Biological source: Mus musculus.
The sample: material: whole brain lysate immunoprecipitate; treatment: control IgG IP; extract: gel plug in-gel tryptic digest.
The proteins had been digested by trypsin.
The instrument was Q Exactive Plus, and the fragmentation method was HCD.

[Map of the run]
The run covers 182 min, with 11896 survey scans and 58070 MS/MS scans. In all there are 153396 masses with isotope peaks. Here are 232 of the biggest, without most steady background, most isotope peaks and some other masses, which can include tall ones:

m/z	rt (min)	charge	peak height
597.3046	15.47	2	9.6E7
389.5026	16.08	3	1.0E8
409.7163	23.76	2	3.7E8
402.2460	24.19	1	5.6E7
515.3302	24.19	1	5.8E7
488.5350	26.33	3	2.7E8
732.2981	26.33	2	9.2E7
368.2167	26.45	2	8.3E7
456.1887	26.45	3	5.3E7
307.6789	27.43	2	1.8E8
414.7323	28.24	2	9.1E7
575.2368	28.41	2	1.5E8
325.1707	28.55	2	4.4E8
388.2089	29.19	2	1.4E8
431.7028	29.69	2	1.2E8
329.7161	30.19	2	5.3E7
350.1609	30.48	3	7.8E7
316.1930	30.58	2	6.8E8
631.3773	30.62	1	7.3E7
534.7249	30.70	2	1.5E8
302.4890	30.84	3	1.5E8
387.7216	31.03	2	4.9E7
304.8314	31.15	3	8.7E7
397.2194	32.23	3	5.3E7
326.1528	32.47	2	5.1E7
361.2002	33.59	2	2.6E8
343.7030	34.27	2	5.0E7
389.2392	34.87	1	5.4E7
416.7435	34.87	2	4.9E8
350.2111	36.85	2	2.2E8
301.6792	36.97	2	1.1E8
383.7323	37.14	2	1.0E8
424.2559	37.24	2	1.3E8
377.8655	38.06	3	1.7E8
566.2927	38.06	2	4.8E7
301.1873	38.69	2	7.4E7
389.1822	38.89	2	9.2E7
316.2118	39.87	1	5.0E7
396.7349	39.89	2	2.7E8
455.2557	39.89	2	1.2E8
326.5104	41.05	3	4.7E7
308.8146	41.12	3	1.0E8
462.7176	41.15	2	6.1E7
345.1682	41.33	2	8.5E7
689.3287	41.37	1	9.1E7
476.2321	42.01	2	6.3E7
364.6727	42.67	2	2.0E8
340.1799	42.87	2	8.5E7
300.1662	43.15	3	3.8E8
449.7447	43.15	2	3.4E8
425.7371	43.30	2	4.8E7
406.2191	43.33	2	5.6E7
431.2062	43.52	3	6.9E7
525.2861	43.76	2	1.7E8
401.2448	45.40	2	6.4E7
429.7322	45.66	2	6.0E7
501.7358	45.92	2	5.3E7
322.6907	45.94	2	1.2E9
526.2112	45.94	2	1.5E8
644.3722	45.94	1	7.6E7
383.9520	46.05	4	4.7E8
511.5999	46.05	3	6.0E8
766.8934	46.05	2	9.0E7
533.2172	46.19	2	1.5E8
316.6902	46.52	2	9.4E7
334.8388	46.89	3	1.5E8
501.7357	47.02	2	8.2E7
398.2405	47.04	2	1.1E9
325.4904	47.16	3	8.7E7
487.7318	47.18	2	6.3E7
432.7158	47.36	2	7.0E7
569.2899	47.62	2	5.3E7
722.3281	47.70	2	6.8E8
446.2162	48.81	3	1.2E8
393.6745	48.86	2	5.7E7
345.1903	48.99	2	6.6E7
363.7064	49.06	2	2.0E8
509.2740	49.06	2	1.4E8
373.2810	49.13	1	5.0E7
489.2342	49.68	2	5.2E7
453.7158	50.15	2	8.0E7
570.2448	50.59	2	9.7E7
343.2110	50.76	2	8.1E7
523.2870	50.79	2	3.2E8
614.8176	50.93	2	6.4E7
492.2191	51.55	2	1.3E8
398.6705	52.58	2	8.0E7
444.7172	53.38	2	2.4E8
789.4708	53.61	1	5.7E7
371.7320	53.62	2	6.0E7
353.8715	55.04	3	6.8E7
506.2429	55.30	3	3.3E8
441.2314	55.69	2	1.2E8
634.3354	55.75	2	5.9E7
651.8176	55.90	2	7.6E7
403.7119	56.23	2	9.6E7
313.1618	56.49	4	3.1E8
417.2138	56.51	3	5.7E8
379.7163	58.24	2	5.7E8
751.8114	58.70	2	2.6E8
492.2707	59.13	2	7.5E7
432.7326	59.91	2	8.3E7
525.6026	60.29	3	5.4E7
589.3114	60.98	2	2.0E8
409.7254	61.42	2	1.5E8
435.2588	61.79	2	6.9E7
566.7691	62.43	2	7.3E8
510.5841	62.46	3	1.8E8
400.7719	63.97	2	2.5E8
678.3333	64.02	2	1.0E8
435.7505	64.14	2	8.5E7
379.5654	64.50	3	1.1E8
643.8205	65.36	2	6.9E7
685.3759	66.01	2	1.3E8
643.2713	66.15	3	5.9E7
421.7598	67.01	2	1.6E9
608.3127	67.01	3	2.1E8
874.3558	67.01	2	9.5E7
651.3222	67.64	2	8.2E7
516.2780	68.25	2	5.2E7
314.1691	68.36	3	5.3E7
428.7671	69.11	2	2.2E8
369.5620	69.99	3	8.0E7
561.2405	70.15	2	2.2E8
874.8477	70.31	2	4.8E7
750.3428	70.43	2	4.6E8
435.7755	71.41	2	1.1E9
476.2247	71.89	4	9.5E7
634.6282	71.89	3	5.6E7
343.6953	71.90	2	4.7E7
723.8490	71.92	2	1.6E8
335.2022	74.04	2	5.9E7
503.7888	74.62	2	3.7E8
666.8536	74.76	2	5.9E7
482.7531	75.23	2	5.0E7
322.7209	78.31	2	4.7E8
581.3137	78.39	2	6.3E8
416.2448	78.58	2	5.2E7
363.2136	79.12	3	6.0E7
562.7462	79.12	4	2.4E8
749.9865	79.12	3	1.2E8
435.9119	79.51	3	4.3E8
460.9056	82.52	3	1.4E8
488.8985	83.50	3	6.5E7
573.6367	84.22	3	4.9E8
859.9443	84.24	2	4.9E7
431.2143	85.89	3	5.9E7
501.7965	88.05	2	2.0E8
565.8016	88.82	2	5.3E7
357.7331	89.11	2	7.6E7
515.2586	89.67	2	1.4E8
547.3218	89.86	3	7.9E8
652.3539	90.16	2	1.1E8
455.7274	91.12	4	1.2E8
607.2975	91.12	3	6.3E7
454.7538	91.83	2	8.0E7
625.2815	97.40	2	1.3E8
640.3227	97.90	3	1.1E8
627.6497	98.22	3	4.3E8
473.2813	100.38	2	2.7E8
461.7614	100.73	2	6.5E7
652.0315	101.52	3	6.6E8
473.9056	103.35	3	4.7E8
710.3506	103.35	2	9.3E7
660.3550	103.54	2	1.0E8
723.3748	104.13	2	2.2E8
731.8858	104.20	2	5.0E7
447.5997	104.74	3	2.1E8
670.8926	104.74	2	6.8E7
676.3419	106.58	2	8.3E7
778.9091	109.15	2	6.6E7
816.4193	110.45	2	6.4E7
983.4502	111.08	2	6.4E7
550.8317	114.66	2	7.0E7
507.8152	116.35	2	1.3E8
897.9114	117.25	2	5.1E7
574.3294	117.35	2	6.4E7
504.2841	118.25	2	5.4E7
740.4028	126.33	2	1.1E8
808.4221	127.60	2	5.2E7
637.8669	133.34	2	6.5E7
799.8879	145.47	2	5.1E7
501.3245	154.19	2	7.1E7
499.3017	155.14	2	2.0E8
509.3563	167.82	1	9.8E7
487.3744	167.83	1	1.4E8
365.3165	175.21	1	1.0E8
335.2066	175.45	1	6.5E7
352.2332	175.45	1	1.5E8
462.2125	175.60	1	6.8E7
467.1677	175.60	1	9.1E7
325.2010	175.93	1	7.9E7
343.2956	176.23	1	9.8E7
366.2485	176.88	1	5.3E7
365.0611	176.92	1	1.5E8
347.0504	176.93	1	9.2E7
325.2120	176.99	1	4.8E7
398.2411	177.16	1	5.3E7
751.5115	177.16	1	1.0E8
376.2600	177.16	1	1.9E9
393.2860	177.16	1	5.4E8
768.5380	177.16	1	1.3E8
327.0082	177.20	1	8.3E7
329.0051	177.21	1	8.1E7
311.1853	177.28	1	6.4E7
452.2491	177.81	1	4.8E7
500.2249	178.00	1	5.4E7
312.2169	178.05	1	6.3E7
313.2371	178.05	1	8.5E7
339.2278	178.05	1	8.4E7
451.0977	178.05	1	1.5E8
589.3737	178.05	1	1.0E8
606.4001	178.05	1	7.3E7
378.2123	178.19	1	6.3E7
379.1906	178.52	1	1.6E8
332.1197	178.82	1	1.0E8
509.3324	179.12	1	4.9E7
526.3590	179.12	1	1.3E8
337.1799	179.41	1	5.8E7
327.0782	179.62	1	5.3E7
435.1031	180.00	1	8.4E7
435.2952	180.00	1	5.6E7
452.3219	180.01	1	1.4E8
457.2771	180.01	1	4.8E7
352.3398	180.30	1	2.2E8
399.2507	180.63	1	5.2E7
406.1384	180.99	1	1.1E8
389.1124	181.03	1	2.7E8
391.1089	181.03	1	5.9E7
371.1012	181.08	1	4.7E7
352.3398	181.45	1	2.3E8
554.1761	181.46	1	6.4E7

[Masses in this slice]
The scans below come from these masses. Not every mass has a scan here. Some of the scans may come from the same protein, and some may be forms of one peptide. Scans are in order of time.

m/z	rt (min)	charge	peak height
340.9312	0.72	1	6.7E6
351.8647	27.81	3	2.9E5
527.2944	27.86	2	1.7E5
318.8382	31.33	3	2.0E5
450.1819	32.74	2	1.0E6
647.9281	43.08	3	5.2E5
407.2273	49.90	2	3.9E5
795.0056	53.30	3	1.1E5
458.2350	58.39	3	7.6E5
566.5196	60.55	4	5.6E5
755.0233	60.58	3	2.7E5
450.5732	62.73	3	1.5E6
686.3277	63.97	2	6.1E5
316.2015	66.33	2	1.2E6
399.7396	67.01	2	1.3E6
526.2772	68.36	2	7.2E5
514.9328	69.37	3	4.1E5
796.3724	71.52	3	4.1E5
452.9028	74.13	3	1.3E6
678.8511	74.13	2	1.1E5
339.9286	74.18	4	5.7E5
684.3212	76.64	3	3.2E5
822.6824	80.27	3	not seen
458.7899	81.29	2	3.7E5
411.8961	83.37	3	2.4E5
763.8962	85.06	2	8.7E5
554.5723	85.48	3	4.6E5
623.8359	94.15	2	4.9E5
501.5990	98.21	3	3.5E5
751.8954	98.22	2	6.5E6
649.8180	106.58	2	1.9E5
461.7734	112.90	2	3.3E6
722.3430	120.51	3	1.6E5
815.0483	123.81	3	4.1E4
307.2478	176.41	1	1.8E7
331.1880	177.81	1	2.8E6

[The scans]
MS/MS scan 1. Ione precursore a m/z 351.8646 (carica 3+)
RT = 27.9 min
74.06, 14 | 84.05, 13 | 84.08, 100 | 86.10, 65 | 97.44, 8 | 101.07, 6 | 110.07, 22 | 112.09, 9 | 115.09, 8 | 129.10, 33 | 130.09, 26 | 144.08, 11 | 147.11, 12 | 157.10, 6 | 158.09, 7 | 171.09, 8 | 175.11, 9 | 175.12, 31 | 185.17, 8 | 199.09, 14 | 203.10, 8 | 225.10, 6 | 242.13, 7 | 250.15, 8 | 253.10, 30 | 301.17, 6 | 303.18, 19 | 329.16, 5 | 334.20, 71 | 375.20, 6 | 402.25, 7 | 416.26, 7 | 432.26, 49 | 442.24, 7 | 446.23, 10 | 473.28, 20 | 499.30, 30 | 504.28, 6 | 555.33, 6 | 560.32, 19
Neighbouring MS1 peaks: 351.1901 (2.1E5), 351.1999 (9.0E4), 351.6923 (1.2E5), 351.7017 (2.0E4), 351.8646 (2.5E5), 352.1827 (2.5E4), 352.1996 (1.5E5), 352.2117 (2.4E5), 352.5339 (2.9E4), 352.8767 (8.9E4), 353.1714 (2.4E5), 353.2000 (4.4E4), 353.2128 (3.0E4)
Call: KLDHSGLGAR - secure
Source protein: RAS protein activator like 2 (Rasal2, E9PW37)
Fragment assignments: 84.08 imm(K-NH3) | 86.10 imm(L/I) | 110.07 imm(H) | 112.09 imm(R-NH3) | 158.09 y1-NH3 | 175.12 y1 | 303.18 y3 | 416.26 y4 | 473.28 y5 | 560.32 y6

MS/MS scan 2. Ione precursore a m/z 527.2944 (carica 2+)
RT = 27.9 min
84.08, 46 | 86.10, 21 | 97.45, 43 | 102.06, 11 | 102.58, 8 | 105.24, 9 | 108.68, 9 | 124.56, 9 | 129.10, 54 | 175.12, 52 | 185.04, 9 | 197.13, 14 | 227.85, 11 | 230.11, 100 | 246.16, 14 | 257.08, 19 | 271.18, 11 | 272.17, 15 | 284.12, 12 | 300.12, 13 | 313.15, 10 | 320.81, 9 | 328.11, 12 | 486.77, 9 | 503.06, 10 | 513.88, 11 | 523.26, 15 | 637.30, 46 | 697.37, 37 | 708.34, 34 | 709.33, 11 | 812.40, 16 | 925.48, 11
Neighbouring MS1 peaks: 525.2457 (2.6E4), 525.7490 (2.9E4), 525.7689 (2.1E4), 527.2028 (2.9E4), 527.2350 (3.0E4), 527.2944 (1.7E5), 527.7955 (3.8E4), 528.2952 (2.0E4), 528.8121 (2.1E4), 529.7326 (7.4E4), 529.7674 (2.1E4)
Call: KLDHSGLGAR - secure
Source protein: RAS protein activator like 2 (Rasal2, E9PW37)
Fragment assignments: 84.08 imm(K-NH3) | 86.10 imm(L/I) | 175.12 y1 | 246.16 y2 | 697.37 y7 | 812.40 y8 | 925.48 y9

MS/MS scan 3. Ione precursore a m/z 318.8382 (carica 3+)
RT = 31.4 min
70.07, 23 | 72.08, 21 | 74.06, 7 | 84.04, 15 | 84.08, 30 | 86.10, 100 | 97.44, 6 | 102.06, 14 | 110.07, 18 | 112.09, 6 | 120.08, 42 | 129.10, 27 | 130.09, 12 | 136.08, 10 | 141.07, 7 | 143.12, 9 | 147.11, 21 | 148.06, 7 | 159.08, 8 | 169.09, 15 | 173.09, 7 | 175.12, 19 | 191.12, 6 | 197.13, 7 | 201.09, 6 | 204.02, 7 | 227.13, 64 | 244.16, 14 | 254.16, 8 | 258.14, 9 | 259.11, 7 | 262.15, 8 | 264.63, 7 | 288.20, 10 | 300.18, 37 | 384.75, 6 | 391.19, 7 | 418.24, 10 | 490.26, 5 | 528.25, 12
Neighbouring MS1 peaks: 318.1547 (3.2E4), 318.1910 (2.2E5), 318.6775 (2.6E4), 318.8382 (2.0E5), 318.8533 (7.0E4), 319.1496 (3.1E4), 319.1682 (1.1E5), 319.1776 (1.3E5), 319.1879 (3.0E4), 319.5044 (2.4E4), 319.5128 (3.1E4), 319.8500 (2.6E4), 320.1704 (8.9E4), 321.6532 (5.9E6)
Call: IAEIHESR - probable
Source protein: Phosphatidylinositol 3-kinase regulatory subunit beta (Pik3r2, O08908)
Fragment assignments: 84.04 imm(E-H2O) | 86.10 imm(L/I) | 102.06 imm(E) | 110.07 imm(H) | 112.09 imm(R-NH3) | 175.12 y1 | 262.15 y2 | 264.63 y4²⁺ | 391.19 y3 | 528.25 y4

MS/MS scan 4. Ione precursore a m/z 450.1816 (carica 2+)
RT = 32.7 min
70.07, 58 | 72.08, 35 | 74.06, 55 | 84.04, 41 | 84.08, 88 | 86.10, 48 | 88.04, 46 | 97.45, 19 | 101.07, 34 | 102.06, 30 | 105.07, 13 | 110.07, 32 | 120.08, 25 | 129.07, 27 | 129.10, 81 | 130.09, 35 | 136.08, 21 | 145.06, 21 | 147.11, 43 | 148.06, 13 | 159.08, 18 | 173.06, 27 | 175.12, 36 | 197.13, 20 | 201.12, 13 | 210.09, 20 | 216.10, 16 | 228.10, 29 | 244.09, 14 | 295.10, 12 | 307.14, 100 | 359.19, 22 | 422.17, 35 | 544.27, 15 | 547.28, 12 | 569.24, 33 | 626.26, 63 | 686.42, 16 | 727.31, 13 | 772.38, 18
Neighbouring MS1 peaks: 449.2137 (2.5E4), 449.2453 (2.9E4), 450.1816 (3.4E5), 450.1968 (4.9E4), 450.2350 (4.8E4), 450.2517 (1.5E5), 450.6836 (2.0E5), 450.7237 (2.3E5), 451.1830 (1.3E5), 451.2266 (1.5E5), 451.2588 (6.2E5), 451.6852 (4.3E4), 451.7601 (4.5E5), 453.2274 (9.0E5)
Call: DGTGFDC(+57.02)K - secure
Source protein: DmX-like protein 2 (Dmxl2, Q8BPN8)
Fragment assignments: 74.06 imm(T) | 84.08 imm(K-NH3) | 88.04 a1 | 120.08 imm(F) | 129.10 y1-H2O | 130.09 y1-NH3 | 145.06 a2 | 147.11 y1 | 173.06 b2 | 216.10 int. GTG | 307.14 y2 | 422.17 y3 | 569.24 y4 | 626.26 y5 | 727.31 y6

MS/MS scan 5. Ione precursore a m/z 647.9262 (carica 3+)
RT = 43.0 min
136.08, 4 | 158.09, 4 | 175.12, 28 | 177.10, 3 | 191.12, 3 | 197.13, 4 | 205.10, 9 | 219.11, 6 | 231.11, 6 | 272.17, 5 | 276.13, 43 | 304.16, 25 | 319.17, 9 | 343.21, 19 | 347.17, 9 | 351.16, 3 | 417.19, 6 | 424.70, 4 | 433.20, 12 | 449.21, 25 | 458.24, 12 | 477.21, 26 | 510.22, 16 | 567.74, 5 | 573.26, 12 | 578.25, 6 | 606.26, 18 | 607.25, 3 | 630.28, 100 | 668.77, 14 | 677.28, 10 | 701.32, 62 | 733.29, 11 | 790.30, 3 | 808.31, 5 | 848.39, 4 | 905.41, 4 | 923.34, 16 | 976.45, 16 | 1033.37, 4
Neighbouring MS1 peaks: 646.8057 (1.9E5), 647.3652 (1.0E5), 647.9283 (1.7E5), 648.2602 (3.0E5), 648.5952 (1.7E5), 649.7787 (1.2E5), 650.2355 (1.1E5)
Call: (-17.03)-QLDHESDDADREDEER - secure
Source protein: DmX-like protein 2 (Dmxl2, Q8BPN8)
Fragment assignments: 158.09 y1-NH3 | 175.12 y1 | 197.13 a2 | 304.16 y2 | 417.19 y6²⁺ | 433.20 y3 | 449.21 a4 | 477.21 b4 | 510.22 y8²⁺ | 567.74 y9²⁺ | 578.25 a5 | 606.26 b5 | 668.77 y11²⁺ | 677.28 y5 | 733.29 y12²⁺ | 790.30 b7-H2O | 808.31 b7 | 923.34 b8

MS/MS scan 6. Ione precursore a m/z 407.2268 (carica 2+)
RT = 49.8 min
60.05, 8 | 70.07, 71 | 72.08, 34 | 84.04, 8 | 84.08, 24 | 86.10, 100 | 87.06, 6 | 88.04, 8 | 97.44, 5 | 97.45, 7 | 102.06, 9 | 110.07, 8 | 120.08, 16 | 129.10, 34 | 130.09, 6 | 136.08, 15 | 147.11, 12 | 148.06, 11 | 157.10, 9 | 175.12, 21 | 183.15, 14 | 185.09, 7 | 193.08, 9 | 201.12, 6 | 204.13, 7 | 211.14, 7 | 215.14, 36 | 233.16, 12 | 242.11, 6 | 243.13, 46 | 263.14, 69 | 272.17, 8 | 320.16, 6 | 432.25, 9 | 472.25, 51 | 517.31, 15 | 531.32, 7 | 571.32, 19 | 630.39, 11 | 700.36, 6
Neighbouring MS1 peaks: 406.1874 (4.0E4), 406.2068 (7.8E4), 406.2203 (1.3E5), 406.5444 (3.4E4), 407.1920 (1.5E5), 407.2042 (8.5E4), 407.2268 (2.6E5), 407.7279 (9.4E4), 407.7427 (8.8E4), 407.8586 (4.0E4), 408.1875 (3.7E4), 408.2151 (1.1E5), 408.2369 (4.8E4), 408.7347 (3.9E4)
Call: LEVPAER - probable
Source protein: RAS protein activator like 2 (Rasal2, E9PW37)
Fragment assignments: 70.07 imm(P) | 72.08 imm(V) | 84.04 imm(E-H2O) | 86.10 imm(L/I) | 102.06 imm(E) | 175.12 y1 | 215.14 a2 | 243.13 b2 | 472.25 y4 | 571.32 y5 | 700.36 y6

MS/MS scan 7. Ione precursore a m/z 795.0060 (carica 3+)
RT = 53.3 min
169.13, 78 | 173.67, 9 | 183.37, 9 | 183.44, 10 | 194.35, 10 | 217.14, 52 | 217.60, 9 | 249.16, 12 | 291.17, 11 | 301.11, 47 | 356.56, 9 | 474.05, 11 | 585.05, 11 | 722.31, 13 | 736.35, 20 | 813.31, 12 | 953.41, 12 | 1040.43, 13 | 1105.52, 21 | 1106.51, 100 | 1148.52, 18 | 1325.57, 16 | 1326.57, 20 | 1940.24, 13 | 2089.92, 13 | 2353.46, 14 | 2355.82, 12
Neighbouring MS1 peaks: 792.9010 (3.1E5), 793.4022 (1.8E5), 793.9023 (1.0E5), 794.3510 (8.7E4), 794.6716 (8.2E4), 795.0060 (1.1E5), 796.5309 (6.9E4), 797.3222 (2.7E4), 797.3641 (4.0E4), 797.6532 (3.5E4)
Call: LMMTEAEHNPSTSGC(+57.02)SSEQSAK via the M+1 peak - uncertain
Source protein: Period circadian protein homolog 2 (Per2, O54943), if the peptide is right
Fragment assignments: 217.14 a2 | 736.35 y7 | 953.41 y9 | 1040.43 y10 | 1325.57 y13 | 1326.57 y13+i

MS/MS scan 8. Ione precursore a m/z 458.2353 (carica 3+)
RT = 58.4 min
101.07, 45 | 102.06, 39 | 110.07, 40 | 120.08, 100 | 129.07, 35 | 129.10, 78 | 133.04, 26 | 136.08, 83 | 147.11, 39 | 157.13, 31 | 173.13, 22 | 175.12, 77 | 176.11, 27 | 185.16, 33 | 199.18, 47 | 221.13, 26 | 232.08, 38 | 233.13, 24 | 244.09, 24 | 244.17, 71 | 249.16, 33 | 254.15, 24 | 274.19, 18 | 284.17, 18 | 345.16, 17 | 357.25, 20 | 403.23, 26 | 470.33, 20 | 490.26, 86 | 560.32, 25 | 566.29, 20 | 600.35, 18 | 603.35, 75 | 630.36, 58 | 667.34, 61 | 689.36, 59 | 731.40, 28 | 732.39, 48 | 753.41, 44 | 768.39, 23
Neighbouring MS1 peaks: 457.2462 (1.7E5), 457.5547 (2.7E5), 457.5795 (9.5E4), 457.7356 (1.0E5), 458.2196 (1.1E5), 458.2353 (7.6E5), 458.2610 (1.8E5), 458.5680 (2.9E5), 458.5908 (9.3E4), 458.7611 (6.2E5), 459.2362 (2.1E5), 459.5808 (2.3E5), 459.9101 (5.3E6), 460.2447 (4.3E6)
Call: M(+15.99)KLDHELSLDR - secure
Source protein: DmX-like protein 2 (Dmxl2, Q8BPN8)
Fragment assignments: 102.06 imm(E) | 110.07 imm(H) | 175.12 y1 | 403.23 y3 | 490.26 y4 | 603.35 y5 | 732.39 y6

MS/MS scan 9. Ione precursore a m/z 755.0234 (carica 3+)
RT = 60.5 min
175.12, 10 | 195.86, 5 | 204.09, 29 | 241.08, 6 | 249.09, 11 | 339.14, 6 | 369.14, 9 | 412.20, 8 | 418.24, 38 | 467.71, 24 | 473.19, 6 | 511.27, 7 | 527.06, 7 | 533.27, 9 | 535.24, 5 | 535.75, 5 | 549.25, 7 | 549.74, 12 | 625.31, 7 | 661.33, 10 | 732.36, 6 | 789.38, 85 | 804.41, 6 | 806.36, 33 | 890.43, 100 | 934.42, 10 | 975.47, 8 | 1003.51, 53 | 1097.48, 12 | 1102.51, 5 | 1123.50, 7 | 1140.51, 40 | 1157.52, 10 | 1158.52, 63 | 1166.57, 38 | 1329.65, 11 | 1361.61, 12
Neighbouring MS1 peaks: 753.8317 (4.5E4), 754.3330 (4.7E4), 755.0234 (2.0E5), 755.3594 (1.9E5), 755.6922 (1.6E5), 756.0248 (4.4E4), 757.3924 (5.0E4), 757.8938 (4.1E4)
Call: M(+15.99)TSHPVHQYYLTGAQDGSVR - secure
Source protein: DmX-like protein 2 (Dmxl2, Q8BPN8)
Fragment assignments: 175.12 y1 | 249.09 b2 | 418.24 y4 | 467.71 b8²⁺ | 473.19 b4 | 533.27 y5 | 549.25 b9²⁺ | 625.31 int. PVHQY | 661.33 y6 | 732.36 y7 | 789.38 y8 | 806.36 b7 | 890.43 y9 | 934.42 b8 | 1003.51 y10 | 1097.48 b9 | 1166.57 y11 | 1329.65 y12

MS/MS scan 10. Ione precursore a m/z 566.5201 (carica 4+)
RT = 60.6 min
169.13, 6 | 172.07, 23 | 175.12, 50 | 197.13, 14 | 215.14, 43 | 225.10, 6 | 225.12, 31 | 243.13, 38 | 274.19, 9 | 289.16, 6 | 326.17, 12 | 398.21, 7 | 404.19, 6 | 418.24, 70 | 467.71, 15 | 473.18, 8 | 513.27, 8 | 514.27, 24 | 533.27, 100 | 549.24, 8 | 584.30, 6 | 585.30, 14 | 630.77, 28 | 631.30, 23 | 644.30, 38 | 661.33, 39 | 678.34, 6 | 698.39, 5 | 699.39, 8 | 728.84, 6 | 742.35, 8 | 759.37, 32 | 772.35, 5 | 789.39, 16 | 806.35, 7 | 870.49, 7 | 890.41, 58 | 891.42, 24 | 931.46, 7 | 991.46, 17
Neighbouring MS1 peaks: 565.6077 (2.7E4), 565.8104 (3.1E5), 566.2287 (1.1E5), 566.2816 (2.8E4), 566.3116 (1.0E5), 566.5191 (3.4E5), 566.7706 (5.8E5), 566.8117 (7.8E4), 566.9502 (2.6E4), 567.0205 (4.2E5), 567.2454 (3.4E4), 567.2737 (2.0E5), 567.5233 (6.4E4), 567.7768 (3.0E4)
Same neutral mass as scan 9, at another charge and at about the same time. Shared peaks include that scan's b4, b8²⁺, b9²⁺, y1, y4, y5, y6 and y8.
Call: M(+15.99)TSHPVHQYYLTGAQDGSVR - secure
Source protein: DmX-like protein 2 (Dmxl2, Q8BPN8)
Fragment assignments: 169.13 int. PV-CO | 175.12 y1 | 197.13 int. PV | 215.14 int. LT | 225.10 int. SH | 274.19 y2 | 418.24 y4 | 467.71 b8²⁺ | 473.18 b4 | 533.27 y5 | 549.24 b9²⁺ | 630.77 b10²⁺ | 644.30 y6-NH3 | 661.33 y6 | 728.84 b12-H2O²⁺ | 772.35 y8-NH3 | 789.39 y8

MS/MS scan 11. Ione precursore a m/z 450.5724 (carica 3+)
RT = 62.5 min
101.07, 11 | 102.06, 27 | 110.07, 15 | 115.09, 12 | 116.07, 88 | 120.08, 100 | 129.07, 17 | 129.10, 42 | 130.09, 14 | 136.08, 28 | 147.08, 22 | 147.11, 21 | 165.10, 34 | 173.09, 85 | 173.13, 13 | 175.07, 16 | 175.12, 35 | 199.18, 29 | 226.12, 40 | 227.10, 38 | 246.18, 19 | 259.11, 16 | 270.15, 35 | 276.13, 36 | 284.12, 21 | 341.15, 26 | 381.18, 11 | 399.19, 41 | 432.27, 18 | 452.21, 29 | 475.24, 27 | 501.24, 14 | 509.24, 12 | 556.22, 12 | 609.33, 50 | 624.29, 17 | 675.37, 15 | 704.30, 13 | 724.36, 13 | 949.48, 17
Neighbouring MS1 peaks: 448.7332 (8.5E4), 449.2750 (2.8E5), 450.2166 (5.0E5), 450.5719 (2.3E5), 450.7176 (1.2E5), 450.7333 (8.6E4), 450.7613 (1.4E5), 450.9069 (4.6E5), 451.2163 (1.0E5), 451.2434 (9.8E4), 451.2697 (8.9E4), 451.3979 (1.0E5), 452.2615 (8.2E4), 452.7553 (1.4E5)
Call: SSIIPQDPHEVK - secure
Source protein: DmX-like protein 2 (Dmxl2, Q8BPN8)
Fragment assignments: 101.07 imm(Q) | 102.06 imm(E) | 110.07 imm(H) | 129.10 y1-H2O | 130.09 y1-NH3 | 147.08 a2 | 147.11 y1 | 175.07 b2 | 246.18 y2 | 270.15 b3-H2O | 341.15 int. PQD | 475.24 y8²⁺ | 609.33 y5 | 704.30 int. PQDPHE | 724.36 y6 | 949.48 y8

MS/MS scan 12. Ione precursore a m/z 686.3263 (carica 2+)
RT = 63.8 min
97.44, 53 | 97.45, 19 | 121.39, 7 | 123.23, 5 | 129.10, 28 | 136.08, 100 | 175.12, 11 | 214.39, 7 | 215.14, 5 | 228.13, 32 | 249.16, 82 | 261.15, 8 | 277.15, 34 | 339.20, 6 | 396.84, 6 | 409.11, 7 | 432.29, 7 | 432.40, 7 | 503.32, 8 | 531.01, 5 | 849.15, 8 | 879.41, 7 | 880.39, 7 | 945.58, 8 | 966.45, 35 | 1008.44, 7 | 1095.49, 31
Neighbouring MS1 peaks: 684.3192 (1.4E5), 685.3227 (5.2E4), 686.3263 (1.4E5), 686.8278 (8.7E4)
Call: YLESC(+57.02)SEAATLK - probable
Source protein: Period circadian protein homolog 2 (Per2, O54943)
Fragment assignments: 129.10 y1-H2O | 136.08 imm(Y) | 249.16 a2 | 277.15 b2 | 432.29 y4 | 503.32 y5 | 879.41 y8 | 966.45 y9 | 1095.49 y10

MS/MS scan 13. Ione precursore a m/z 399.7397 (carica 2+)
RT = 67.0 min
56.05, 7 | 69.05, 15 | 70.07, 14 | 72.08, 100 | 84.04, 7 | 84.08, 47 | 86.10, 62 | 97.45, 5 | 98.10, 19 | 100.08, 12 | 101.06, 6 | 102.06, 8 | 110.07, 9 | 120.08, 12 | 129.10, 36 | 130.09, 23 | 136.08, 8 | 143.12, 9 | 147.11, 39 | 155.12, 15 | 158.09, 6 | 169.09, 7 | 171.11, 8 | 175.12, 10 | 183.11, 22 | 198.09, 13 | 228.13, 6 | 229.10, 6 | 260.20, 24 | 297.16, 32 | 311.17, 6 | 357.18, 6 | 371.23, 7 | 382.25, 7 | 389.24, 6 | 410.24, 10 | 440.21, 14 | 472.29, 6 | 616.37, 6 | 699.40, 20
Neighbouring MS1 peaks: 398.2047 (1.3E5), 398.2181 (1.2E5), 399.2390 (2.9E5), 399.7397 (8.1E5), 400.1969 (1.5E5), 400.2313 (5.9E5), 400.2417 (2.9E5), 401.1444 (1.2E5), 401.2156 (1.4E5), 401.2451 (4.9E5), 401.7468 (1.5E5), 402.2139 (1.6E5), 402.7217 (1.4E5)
Call: (+26.02)-VGNIEIK - uncertain
Source protein: Actin-related protein 2 (Actr2, P61161), if the peptide is right
Fragment assignments: 72.08 imm(V) | 84.04 imm(E-H2O) | 84.08 imm(K-NH3) | 86.10 imm(L/I) | 98.10 a1 | 102.06 imm(E) | 129.10 y1-H2O | 130.09 y1-NH3 | 147.11 y1 | 155.12 a2 | 183.11 b2 | 228.13 int. NI | 260.20 y2 | 297.16 b3 | 357.18 int. NIE | 371.23 y3-H2O | 382.25 a4 | 389.24 y3 | 410.24 b4 | 616.37 y5

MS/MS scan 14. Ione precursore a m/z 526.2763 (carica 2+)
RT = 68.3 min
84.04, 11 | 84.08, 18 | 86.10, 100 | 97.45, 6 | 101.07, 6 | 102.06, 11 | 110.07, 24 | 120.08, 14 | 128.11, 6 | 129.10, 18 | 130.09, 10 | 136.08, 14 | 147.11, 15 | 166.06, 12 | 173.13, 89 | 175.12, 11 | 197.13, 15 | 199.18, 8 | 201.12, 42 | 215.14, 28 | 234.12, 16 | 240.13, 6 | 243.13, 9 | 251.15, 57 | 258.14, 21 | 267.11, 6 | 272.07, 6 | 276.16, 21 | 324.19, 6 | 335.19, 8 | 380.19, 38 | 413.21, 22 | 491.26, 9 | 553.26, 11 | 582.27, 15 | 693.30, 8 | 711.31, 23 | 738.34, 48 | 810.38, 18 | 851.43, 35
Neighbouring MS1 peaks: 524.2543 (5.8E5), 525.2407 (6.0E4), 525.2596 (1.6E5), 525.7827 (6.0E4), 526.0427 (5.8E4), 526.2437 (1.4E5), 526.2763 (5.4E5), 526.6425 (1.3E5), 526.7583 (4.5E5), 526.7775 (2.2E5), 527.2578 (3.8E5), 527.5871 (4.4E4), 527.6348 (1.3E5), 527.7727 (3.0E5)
Call: SLLGQSMSTK - secure
Source protein: Trafficking protein particle complex subunit 9 (Trappc9, Q3U0M1)
Fragment assignments: 84.04 imm(Q-NH3) | 84.08 imm(K-NH3) | 86.10 imm(L/I) | 101.07 imm(Q) | 129.10 y1-H2O | 130.09 y1-NH3 | 147.11 y1 | 173.13 a2 | 201.12 b2 | 335.19 y3 | 553.26 y5 | 738.34 y7 | 851.43 y8

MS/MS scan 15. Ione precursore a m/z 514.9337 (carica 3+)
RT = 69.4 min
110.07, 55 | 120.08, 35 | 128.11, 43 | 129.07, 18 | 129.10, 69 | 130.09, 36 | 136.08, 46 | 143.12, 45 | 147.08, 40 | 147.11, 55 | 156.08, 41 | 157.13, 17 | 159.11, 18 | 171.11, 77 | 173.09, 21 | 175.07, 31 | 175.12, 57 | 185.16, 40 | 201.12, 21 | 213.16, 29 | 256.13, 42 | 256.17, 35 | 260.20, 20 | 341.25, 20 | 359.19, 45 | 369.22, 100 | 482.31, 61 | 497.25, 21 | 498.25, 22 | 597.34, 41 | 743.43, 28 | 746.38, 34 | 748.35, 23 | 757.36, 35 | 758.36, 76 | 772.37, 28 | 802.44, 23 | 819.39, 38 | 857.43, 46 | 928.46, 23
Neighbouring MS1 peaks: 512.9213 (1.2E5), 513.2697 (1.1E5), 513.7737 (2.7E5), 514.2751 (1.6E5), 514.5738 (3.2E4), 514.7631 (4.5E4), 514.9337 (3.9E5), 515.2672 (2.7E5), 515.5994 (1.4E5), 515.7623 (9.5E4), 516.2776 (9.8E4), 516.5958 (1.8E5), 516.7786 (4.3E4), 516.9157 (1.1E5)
Call: SSVLVTHAELM(+15.99)PDK - probable
Source protein: DmX-like protein 2 (Dmxl2, Q8BPN8)
Fragment assignments: 110.07 imm(H) | 129.10 y1-H2O | 130.09 y1-NH3 | 147.08 a2 | 147.11 y1 | 175.07 b2 | 256.13 b3-H2O | 359.19 y3 | 748.35 y6 | 819.39 y7

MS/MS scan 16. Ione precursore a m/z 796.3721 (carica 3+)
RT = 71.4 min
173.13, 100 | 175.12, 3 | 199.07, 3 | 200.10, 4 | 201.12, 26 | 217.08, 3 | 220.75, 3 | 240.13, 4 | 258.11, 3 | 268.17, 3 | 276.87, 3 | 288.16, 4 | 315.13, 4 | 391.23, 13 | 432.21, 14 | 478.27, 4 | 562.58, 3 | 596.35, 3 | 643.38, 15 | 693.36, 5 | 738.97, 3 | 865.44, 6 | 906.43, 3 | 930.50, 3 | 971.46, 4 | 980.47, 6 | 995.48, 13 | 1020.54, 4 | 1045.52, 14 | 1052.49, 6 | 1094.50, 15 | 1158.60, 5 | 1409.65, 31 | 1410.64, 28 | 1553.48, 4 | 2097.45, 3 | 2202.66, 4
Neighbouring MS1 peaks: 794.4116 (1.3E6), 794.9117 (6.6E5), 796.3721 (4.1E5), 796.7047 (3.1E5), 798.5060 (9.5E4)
Call: SISGTSTSEKPNSMDTANTSPFK - probable
Source protein: RAS protein activator like 2 (Rasal2, E9PW37)
Fragment assignments: 173.13 a2 | 199.07 int. SE-H2O | 201.12 b2 | 217.08 int. SE | 288.16 b3 | 391.23 y3 | 478.27 y4 | 693.36 y6 | 865.44 y8 | 971.46 y18²⁺ | 980.47 y9 | 1094.50 y10-NH3 | 1409.65 y13

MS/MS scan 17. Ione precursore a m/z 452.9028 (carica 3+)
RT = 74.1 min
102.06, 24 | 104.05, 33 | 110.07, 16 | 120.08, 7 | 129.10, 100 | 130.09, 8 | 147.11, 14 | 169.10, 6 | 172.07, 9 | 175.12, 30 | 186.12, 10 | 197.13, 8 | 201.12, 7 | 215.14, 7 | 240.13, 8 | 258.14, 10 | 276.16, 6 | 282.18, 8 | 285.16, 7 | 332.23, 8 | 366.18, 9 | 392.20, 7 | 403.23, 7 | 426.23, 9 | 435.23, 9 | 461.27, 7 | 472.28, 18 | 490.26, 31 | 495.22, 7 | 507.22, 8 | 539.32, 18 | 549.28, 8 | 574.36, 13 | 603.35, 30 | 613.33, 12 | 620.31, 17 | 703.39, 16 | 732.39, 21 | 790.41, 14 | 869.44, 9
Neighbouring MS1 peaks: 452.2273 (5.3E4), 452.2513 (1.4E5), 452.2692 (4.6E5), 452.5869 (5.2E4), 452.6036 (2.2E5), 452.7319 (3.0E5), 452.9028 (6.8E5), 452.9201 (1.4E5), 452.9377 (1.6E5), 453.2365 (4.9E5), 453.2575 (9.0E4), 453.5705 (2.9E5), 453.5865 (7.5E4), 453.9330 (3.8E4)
Compared with scan 8, this peptide measures about 16.00 Da lighter. Shared peaks include scan 8's y1, y3, y4, y5 and y6.
Call: MKLDHELSLDR - secure
Source protein: DmX-like protein 2 (Dmxl2, Q8BPN8)
Fragment assignments: 102.06 imm(E) | 104.05 imm(M) | 110.07 imm(H) | 175.12 y1 | 366.18 int. LDH | 403.23 y3 | 435.23 y7²⁺ | 490.26 y4 | 495.22 int. LDHE | 549.28 y9²⁺ | 603.35 y5 | 613.33 y10²⁺ | 732.39 y6 | 869.44 y7

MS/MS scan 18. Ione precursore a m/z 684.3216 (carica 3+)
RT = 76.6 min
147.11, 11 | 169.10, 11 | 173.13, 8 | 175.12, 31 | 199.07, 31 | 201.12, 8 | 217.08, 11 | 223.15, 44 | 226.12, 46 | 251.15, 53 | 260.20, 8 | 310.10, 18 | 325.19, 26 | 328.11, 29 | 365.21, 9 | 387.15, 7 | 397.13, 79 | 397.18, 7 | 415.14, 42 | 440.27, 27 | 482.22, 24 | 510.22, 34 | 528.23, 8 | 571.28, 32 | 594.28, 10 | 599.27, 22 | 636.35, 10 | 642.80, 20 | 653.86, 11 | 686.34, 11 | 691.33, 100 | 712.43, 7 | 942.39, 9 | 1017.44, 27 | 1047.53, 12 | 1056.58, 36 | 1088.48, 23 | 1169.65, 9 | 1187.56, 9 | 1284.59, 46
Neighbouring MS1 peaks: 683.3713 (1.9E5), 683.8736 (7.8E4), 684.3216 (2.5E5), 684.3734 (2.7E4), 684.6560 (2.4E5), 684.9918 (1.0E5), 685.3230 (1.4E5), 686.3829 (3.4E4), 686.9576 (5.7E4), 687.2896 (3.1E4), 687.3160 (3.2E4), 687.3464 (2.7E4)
Call: (-17.03)-QSESIAAPPVASEDMDKHR - secure
Source protein: DmX-like protein 2 (Dmxl2, Q8BPN8)
Fragment assignments: 169.10 int. AP | 173.13 int. SI-CO | 175.12 y1 | 199.07 b2 | 201.12 int. SI | 217.08 int. SE | 310.10 b3-H2O | 328.11 b3 | 387.15 a4 | 397.13 b4-H2O | 415.14 b4 | 440.27 y3 | 510.22 b5-H2O | 528.23 b5 | 594.28 y10²⁺ | 599.27 b6 | 642.80 y11²⁺ | 686.34 y5 | 691.33 y12²⁺ | 1017.44 y8 | 1088.48 y9 | 1187.56 y10 | 1284.59 y11

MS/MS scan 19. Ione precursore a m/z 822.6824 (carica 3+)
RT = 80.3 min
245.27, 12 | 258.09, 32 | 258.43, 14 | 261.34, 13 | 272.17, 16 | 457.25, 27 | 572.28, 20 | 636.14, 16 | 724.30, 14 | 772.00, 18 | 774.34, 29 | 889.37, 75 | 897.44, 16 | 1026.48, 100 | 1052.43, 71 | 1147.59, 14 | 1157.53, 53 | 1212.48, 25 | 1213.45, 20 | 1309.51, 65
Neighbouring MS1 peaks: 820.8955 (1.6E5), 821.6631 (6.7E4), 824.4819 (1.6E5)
Call: GSQVTHSSLEMPC(+57.02)YDSDDANPR - probable
Source protein: Neuron navigator 1 (Nav1, Q8CH77)
Fragment assignments: 258.09 int. PC(+57.02) | 272.17 y2 | 572.28 y5 | 774.34 y7 | 889.37 y8 | 897.44 b9 | 1026.48 b10 | 1052.43 y9 | 1157.53 b11 | 1309.51 y11

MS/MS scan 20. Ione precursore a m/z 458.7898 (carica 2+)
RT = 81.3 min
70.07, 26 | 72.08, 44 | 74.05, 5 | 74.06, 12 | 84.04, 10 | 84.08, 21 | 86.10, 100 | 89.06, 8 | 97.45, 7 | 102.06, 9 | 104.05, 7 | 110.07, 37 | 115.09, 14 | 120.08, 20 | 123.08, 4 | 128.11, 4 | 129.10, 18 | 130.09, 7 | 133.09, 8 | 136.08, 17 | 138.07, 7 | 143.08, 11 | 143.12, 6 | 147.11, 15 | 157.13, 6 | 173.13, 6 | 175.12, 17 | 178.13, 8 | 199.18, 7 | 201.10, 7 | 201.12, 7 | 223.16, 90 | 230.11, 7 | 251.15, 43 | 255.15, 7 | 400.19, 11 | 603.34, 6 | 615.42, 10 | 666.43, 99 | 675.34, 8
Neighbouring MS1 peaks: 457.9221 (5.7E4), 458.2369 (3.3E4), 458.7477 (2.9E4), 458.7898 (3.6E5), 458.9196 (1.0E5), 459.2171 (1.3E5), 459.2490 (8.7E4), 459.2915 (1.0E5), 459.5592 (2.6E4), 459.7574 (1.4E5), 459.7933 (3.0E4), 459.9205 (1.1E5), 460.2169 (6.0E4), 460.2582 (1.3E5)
Call: HIPLALPR - favoured
Source protein: RAS protein activator like 2 (Rasal2, E9PW37), if the peptide is right
Fragment assignments: 70.07 imm(P) | 86.10 imm(L/I) | 110.07 imm(H) | 175.12 y1 | 223.16 a2 | 251.15 b2 | 255.15 y2-NH3 | 666.43 y6

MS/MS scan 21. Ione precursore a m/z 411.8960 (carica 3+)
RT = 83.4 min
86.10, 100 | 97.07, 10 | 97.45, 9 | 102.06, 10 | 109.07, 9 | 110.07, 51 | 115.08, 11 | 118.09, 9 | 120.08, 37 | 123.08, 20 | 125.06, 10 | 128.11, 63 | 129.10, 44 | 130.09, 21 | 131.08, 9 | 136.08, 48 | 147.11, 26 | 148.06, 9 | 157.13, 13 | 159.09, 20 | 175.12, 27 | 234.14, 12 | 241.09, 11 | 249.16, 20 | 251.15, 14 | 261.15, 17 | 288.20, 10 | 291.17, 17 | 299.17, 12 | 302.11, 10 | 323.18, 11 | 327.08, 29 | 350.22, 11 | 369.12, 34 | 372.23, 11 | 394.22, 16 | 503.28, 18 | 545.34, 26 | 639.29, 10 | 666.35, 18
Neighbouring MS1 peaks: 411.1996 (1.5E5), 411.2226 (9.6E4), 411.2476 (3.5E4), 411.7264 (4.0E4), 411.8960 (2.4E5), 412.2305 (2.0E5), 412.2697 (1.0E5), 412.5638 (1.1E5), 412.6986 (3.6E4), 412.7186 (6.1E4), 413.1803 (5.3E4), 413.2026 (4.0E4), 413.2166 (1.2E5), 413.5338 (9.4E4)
Call: HLVHLDWVSK - probable
Source protein: DmX-like protein 2 (Dmxl2, Q8BPN8)
Fragment assignments: 86.10 imm(L/I) | 110.07 imm(H) | 129.10 y1-H2O | 130.09 y1-NH3 | 147.11 y1 | 159.09 imm(W) | 234.14 y2 | 251.15 b2 | 350.22 b3

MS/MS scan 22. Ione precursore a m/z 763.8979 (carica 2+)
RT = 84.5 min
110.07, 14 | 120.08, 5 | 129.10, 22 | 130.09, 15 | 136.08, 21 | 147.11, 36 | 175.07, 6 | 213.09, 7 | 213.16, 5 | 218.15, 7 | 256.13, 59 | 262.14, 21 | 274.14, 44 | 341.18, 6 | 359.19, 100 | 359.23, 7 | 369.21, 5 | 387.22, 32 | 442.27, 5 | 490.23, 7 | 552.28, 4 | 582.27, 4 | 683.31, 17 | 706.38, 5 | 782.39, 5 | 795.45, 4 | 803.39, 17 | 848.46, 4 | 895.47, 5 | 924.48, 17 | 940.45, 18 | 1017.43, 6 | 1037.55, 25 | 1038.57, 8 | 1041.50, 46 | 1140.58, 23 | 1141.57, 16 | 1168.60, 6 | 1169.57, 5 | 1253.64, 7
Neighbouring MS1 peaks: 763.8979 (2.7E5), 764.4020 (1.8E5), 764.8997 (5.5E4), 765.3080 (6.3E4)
Relative to scan 15, this peptide measures about 16.00 Da lighter. Shared peaks include scan 15's b2, y1 and y3. Moved by the same mass: that scan's y7 to 803.39.
Call: SSVLVTHAELMPDK - secure
Source protein: DmX-like protein 2 (Dmxl2, Q8BPN8)
Fragment assignments: 110.07 imm(H) | 129.10 y1-H2O | 130.09 y1-NH3 | 147.11 y1 | 175.07 b2 | 213.09 int. PD | 213.16 int. VL | 256.13 b3-H2O | 262.14 y2 | 274.14 b3 | 341.18 y3-H2O | 359.19 y3 | 369.21 b4-H2O | 387.22 b4 | 490.23 y4 | 706.38 b7-H2O | 803.39 y7 | 924.48 b9 | 940.45 y8 | 1037.55 b10 | 1041.50 y9 | 1168.60 b11

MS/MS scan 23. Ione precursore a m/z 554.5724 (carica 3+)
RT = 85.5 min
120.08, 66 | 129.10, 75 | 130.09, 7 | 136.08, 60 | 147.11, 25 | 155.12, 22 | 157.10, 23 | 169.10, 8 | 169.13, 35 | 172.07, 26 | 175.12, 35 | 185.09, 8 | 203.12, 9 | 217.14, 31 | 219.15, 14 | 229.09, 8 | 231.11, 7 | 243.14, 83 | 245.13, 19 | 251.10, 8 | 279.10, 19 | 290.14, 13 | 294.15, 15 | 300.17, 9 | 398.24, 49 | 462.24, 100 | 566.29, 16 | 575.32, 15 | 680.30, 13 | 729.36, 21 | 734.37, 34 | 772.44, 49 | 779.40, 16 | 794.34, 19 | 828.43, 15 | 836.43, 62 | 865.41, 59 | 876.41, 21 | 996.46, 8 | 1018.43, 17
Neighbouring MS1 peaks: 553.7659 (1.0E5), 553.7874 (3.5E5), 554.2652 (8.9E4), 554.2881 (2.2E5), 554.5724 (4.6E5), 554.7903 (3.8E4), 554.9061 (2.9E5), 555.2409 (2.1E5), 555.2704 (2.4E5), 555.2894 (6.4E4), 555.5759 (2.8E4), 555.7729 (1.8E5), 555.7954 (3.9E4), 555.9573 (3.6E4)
Call: M(+15.99)TTFFSHNFNEDR - probable
Source protein: DmX-like protein 2 (Dmxl2, Q8BPN8)
Fragment assignments: 120.08 imm(F) | 175.12 y1 | 185.09 b2-CH4SO | 290.14 y2 | 680.30 y5 | 794.34 y6 | 1018.43 y8

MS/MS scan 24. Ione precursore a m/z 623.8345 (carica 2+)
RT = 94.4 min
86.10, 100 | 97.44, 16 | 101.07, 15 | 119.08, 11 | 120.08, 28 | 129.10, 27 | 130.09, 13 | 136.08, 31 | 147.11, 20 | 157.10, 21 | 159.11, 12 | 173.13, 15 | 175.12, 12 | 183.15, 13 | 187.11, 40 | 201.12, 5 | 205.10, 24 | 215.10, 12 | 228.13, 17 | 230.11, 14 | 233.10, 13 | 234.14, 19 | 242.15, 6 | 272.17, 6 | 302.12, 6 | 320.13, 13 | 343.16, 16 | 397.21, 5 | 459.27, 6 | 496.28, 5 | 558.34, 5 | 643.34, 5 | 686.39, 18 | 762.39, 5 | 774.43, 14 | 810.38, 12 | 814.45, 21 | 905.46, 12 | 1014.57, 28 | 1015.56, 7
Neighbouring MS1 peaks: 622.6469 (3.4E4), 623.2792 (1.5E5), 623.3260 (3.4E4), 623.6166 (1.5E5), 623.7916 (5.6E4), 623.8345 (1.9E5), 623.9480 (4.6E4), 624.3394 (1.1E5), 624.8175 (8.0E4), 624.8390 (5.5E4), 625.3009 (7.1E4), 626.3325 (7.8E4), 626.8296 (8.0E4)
Call: TMSLQQVVNAR - secure
Source protein: Unconventional myosin-Vb (Myo5b, P21271)
Fragment assignments: 86.10 imm(L/I) | 101.07 imm(Q) | 175.12 y1 | 205.10 a2 | 233.10 b2 | 302.12 b3-H2O | 320.13 b3 | 459.27 y4 | 558.34 y5 | 686.39 y6 | 814.45 y7 | 1014.57 y9

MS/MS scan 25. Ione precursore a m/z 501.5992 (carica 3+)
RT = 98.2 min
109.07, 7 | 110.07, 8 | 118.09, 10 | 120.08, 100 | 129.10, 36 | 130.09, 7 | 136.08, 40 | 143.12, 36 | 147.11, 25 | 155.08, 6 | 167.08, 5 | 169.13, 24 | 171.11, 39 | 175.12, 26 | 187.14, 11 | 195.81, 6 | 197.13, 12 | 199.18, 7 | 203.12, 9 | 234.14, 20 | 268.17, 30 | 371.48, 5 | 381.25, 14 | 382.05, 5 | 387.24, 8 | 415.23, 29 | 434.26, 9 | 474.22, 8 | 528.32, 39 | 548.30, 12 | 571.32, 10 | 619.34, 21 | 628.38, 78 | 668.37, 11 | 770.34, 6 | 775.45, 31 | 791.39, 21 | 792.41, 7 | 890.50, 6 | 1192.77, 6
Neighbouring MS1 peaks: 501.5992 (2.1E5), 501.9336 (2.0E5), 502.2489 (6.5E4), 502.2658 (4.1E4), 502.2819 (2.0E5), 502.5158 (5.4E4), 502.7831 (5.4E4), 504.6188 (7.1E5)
Call: IPVAFPSGDANSLSK - secure
Source protein: DmX-like protein 2 (Dmxl2, Q8BPN8)
Fragment assignments: 120.08 imm(F) | 129.10 y1-H2O | 130.09 y1-NH3 | 147.11 y1 | 234.14 y2 | 268.17 int. PVA | 381.25 b4 | 415.23 int. PVAF | 434.26 y4 | 528.32 b5 | 548.30 y5 | 619.34 y6 | 791.39 y8

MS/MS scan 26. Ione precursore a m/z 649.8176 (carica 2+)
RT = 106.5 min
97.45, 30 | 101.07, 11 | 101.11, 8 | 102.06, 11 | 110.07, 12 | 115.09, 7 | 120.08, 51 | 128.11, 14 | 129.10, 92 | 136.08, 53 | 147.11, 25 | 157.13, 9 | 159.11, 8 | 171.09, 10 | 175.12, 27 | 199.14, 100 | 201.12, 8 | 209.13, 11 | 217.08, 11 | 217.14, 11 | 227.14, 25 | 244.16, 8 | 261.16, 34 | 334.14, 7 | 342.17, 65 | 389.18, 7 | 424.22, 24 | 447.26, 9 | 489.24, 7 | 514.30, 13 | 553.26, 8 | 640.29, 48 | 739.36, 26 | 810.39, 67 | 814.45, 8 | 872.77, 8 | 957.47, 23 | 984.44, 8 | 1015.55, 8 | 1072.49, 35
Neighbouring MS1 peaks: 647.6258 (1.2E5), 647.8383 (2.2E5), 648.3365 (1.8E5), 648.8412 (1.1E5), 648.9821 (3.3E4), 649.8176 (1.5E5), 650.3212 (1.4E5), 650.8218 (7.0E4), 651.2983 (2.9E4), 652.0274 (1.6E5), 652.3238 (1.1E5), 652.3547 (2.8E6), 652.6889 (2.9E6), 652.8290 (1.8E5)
Call: (+42.01)-ALDFAVSEYNK - probable
Source protein: Cystatin-C (Cst3, P21460)
Fragment assignments: 101.11 imm(K) | 102.06 imm(E) | 120.08 imm(F) | 129.10 y1-H2O | 136.08 imm(Y) | 147.11 y1 | 199.14 a2 | 209.13 b2-H2O | 217.08 int. SE | 227.14 b2 | 261.16 y2 | 334.14 int. DFA | 342.17 b3 | 424.22 y3 | 489.24 b4 | 553.26 y4 | 640.29 y5 | 739.36 y6 | 810.39 y7 | 957.47 y8 | 1072.49 y9

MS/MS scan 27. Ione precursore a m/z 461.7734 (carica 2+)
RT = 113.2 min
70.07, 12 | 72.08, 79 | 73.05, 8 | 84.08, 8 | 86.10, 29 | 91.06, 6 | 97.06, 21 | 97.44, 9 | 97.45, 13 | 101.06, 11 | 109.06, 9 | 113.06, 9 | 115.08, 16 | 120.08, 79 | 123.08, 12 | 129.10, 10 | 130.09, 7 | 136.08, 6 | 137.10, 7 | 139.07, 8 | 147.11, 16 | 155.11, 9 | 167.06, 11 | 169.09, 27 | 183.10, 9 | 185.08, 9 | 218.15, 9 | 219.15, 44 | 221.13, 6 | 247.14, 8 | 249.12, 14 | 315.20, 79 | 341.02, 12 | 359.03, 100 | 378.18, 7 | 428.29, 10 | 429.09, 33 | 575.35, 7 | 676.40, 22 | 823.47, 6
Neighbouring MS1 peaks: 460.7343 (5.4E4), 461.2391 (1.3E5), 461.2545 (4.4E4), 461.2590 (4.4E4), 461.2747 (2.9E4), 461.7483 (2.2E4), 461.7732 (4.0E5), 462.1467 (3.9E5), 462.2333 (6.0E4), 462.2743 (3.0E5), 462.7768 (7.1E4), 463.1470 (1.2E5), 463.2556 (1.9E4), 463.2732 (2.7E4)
Call: VFTFLPAK - secure
Source protein: F-box only protein 22 (Fbxo22, Q78JE5)
Fragment assignments: 70.07 imm(P) | 72.08 imm(V) | 84.08 imm(K-NH3) | 86.10 imm(L/I) | 120.08 imm(F) | 129.10 y1-H2O | 130.09 y1-NH3 | 147.11 y1 | 218.15 y2 | 219.15 a2 | 221.13 int. FT-CO | 247.14 b2 | 249.12 int. FT | 315.20 y3 | 428.29 y4 | 575.35 y5 | 676.40 y6 | 823.47 y7

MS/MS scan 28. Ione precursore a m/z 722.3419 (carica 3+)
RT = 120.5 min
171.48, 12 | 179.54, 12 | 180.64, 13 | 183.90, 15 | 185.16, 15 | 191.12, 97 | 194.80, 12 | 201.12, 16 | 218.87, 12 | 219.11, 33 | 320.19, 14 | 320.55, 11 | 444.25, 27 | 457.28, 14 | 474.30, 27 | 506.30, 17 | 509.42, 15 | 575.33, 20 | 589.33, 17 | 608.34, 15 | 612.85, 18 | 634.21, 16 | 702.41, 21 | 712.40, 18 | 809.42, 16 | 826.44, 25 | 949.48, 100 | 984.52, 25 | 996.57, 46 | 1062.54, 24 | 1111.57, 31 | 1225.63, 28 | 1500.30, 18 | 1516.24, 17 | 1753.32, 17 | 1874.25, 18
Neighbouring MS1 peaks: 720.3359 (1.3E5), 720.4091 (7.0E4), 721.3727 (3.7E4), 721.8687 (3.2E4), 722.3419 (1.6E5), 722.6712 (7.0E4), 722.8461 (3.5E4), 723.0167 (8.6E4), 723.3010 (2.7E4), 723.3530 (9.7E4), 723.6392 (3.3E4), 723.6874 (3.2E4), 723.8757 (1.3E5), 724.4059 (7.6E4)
Call: NQPPC(+57.02)SYQQISC(+57.02)LDSVIR - uncertain
Source protein: Period circadian protein homolog 2 (Per2, O54943), if the peptide is right
Fragment assignments: 457.28 y4-NH3 | 474.30 y4 | 589.33 y5 | 702.41 y6 | 949.48 y8

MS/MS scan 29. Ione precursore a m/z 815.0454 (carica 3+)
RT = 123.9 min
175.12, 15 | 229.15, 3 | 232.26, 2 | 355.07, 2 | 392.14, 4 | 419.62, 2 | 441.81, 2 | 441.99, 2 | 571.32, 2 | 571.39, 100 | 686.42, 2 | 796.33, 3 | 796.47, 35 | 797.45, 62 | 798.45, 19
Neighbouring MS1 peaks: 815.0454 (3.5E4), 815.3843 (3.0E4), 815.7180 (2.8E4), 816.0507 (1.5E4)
Call: unknown

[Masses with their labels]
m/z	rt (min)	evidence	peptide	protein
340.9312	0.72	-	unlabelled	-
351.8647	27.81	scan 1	KLDHSGLGAR	Rasal2
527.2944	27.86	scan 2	KLDHSGLGAR	Rasal2
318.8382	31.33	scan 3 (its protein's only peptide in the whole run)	IAEIHESR	Pik3r2 (rests on one peptide)
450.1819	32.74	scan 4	DGTGFDC(+57.02)K	Dmxl2
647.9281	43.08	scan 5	(-17.03)-QLDHESDDADREDEER	Dmxl2
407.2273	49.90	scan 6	LEVPAER	Rasal2
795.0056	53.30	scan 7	LMMTEAEHNPSTSGC(+57.02)SSEQSAK via the M+1 peak (uncertain)	Per2, if the peptide is right
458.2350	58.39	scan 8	M(+15.99)KLDHELSLDR	Dmxl2
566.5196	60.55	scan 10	M(+15.99)TSHPVHQYYLTGAQDGSVR	Dmxl2
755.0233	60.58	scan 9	M(+15.99)TSHPVHQYYLTGAQDGSVR	Dmxl2
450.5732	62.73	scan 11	SSIIPQDPHEVK	Dmxl2
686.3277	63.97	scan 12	YLESC(+57.02)SEAATLK	Per2
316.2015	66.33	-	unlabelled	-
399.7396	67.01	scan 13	(+26.02)-VGNIEIK (only a guess)	Actr2, if the peptide is right
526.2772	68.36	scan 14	SLLGQSMSTK	Trappc9
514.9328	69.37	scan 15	SSVLVTHAELM(+15.99)PDK	Dmxl2
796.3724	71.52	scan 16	SISGTSTSEKPNSMDTANTSPFK	Rasal2
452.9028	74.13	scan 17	MKLDHELSLDR	Dmxl2
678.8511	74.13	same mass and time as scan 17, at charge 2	MKLDHELSLDR	Dmxl2
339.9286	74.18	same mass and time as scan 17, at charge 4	MKLDHELSLDR	Dmxl2
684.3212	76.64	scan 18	(-17.03)-QSESIAAPPVASEDMDKHR	Dmxl2
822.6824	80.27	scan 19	GSQVTHSSLEMPC(+57.02)YDSDDANPR	Nav1
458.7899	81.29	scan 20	HIPLALPR (uncertain)	Rasal2, if the peptide is right
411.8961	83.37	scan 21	HLVHLDWVSK	Dmxl2
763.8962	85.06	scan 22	SSVLVTHAELMPDK	Dmxl2
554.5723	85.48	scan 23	M(+15.99)TTFFSHNFNEDR	Dmxl2
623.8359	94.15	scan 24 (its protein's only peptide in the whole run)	TMSLQQVVNAR	Myo5b (rests on one peptide)
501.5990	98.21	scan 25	IPVAFPSGDANSLSK	Dmxl2
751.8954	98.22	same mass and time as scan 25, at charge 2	IPVAFPSGDANSLSK	Dmxl2
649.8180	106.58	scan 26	(+42.01)-ALDFAVSEYNK	Cst3
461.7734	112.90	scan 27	VFTFLPAK	Fbxo22
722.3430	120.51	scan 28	NQPPC(+57.02)SYQQISC(+57.02)LDSVIR (uncertain)	Per2, if the peptide is right
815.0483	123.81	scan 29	unlabelled	-
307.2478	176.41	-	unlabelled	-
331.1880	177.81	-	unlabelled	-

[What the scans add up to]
- Scans 1, 2, 6 and 16: 3 peptides of RAS protein activator like 2 (Rasal2, E9PW37). These scans cover residues 151-157, 163-185 and 1019-1028 of its 1286 residues. Scan 20 may belong here too.
- Scans 4, 5, 8, 9, 10, 11, 15, 17, 18, 21, 22, 23 and 25: 10 peptides of DmX-like protein 2 (Dmxl2, Q8BPN8). These scans cover residues 205-216, 325-338, 418-433, 444-454, 546-560, 1168-1177, 1690-1702, 1781-1788, 2393-2411 and 2765-2784 of its 3032 residues.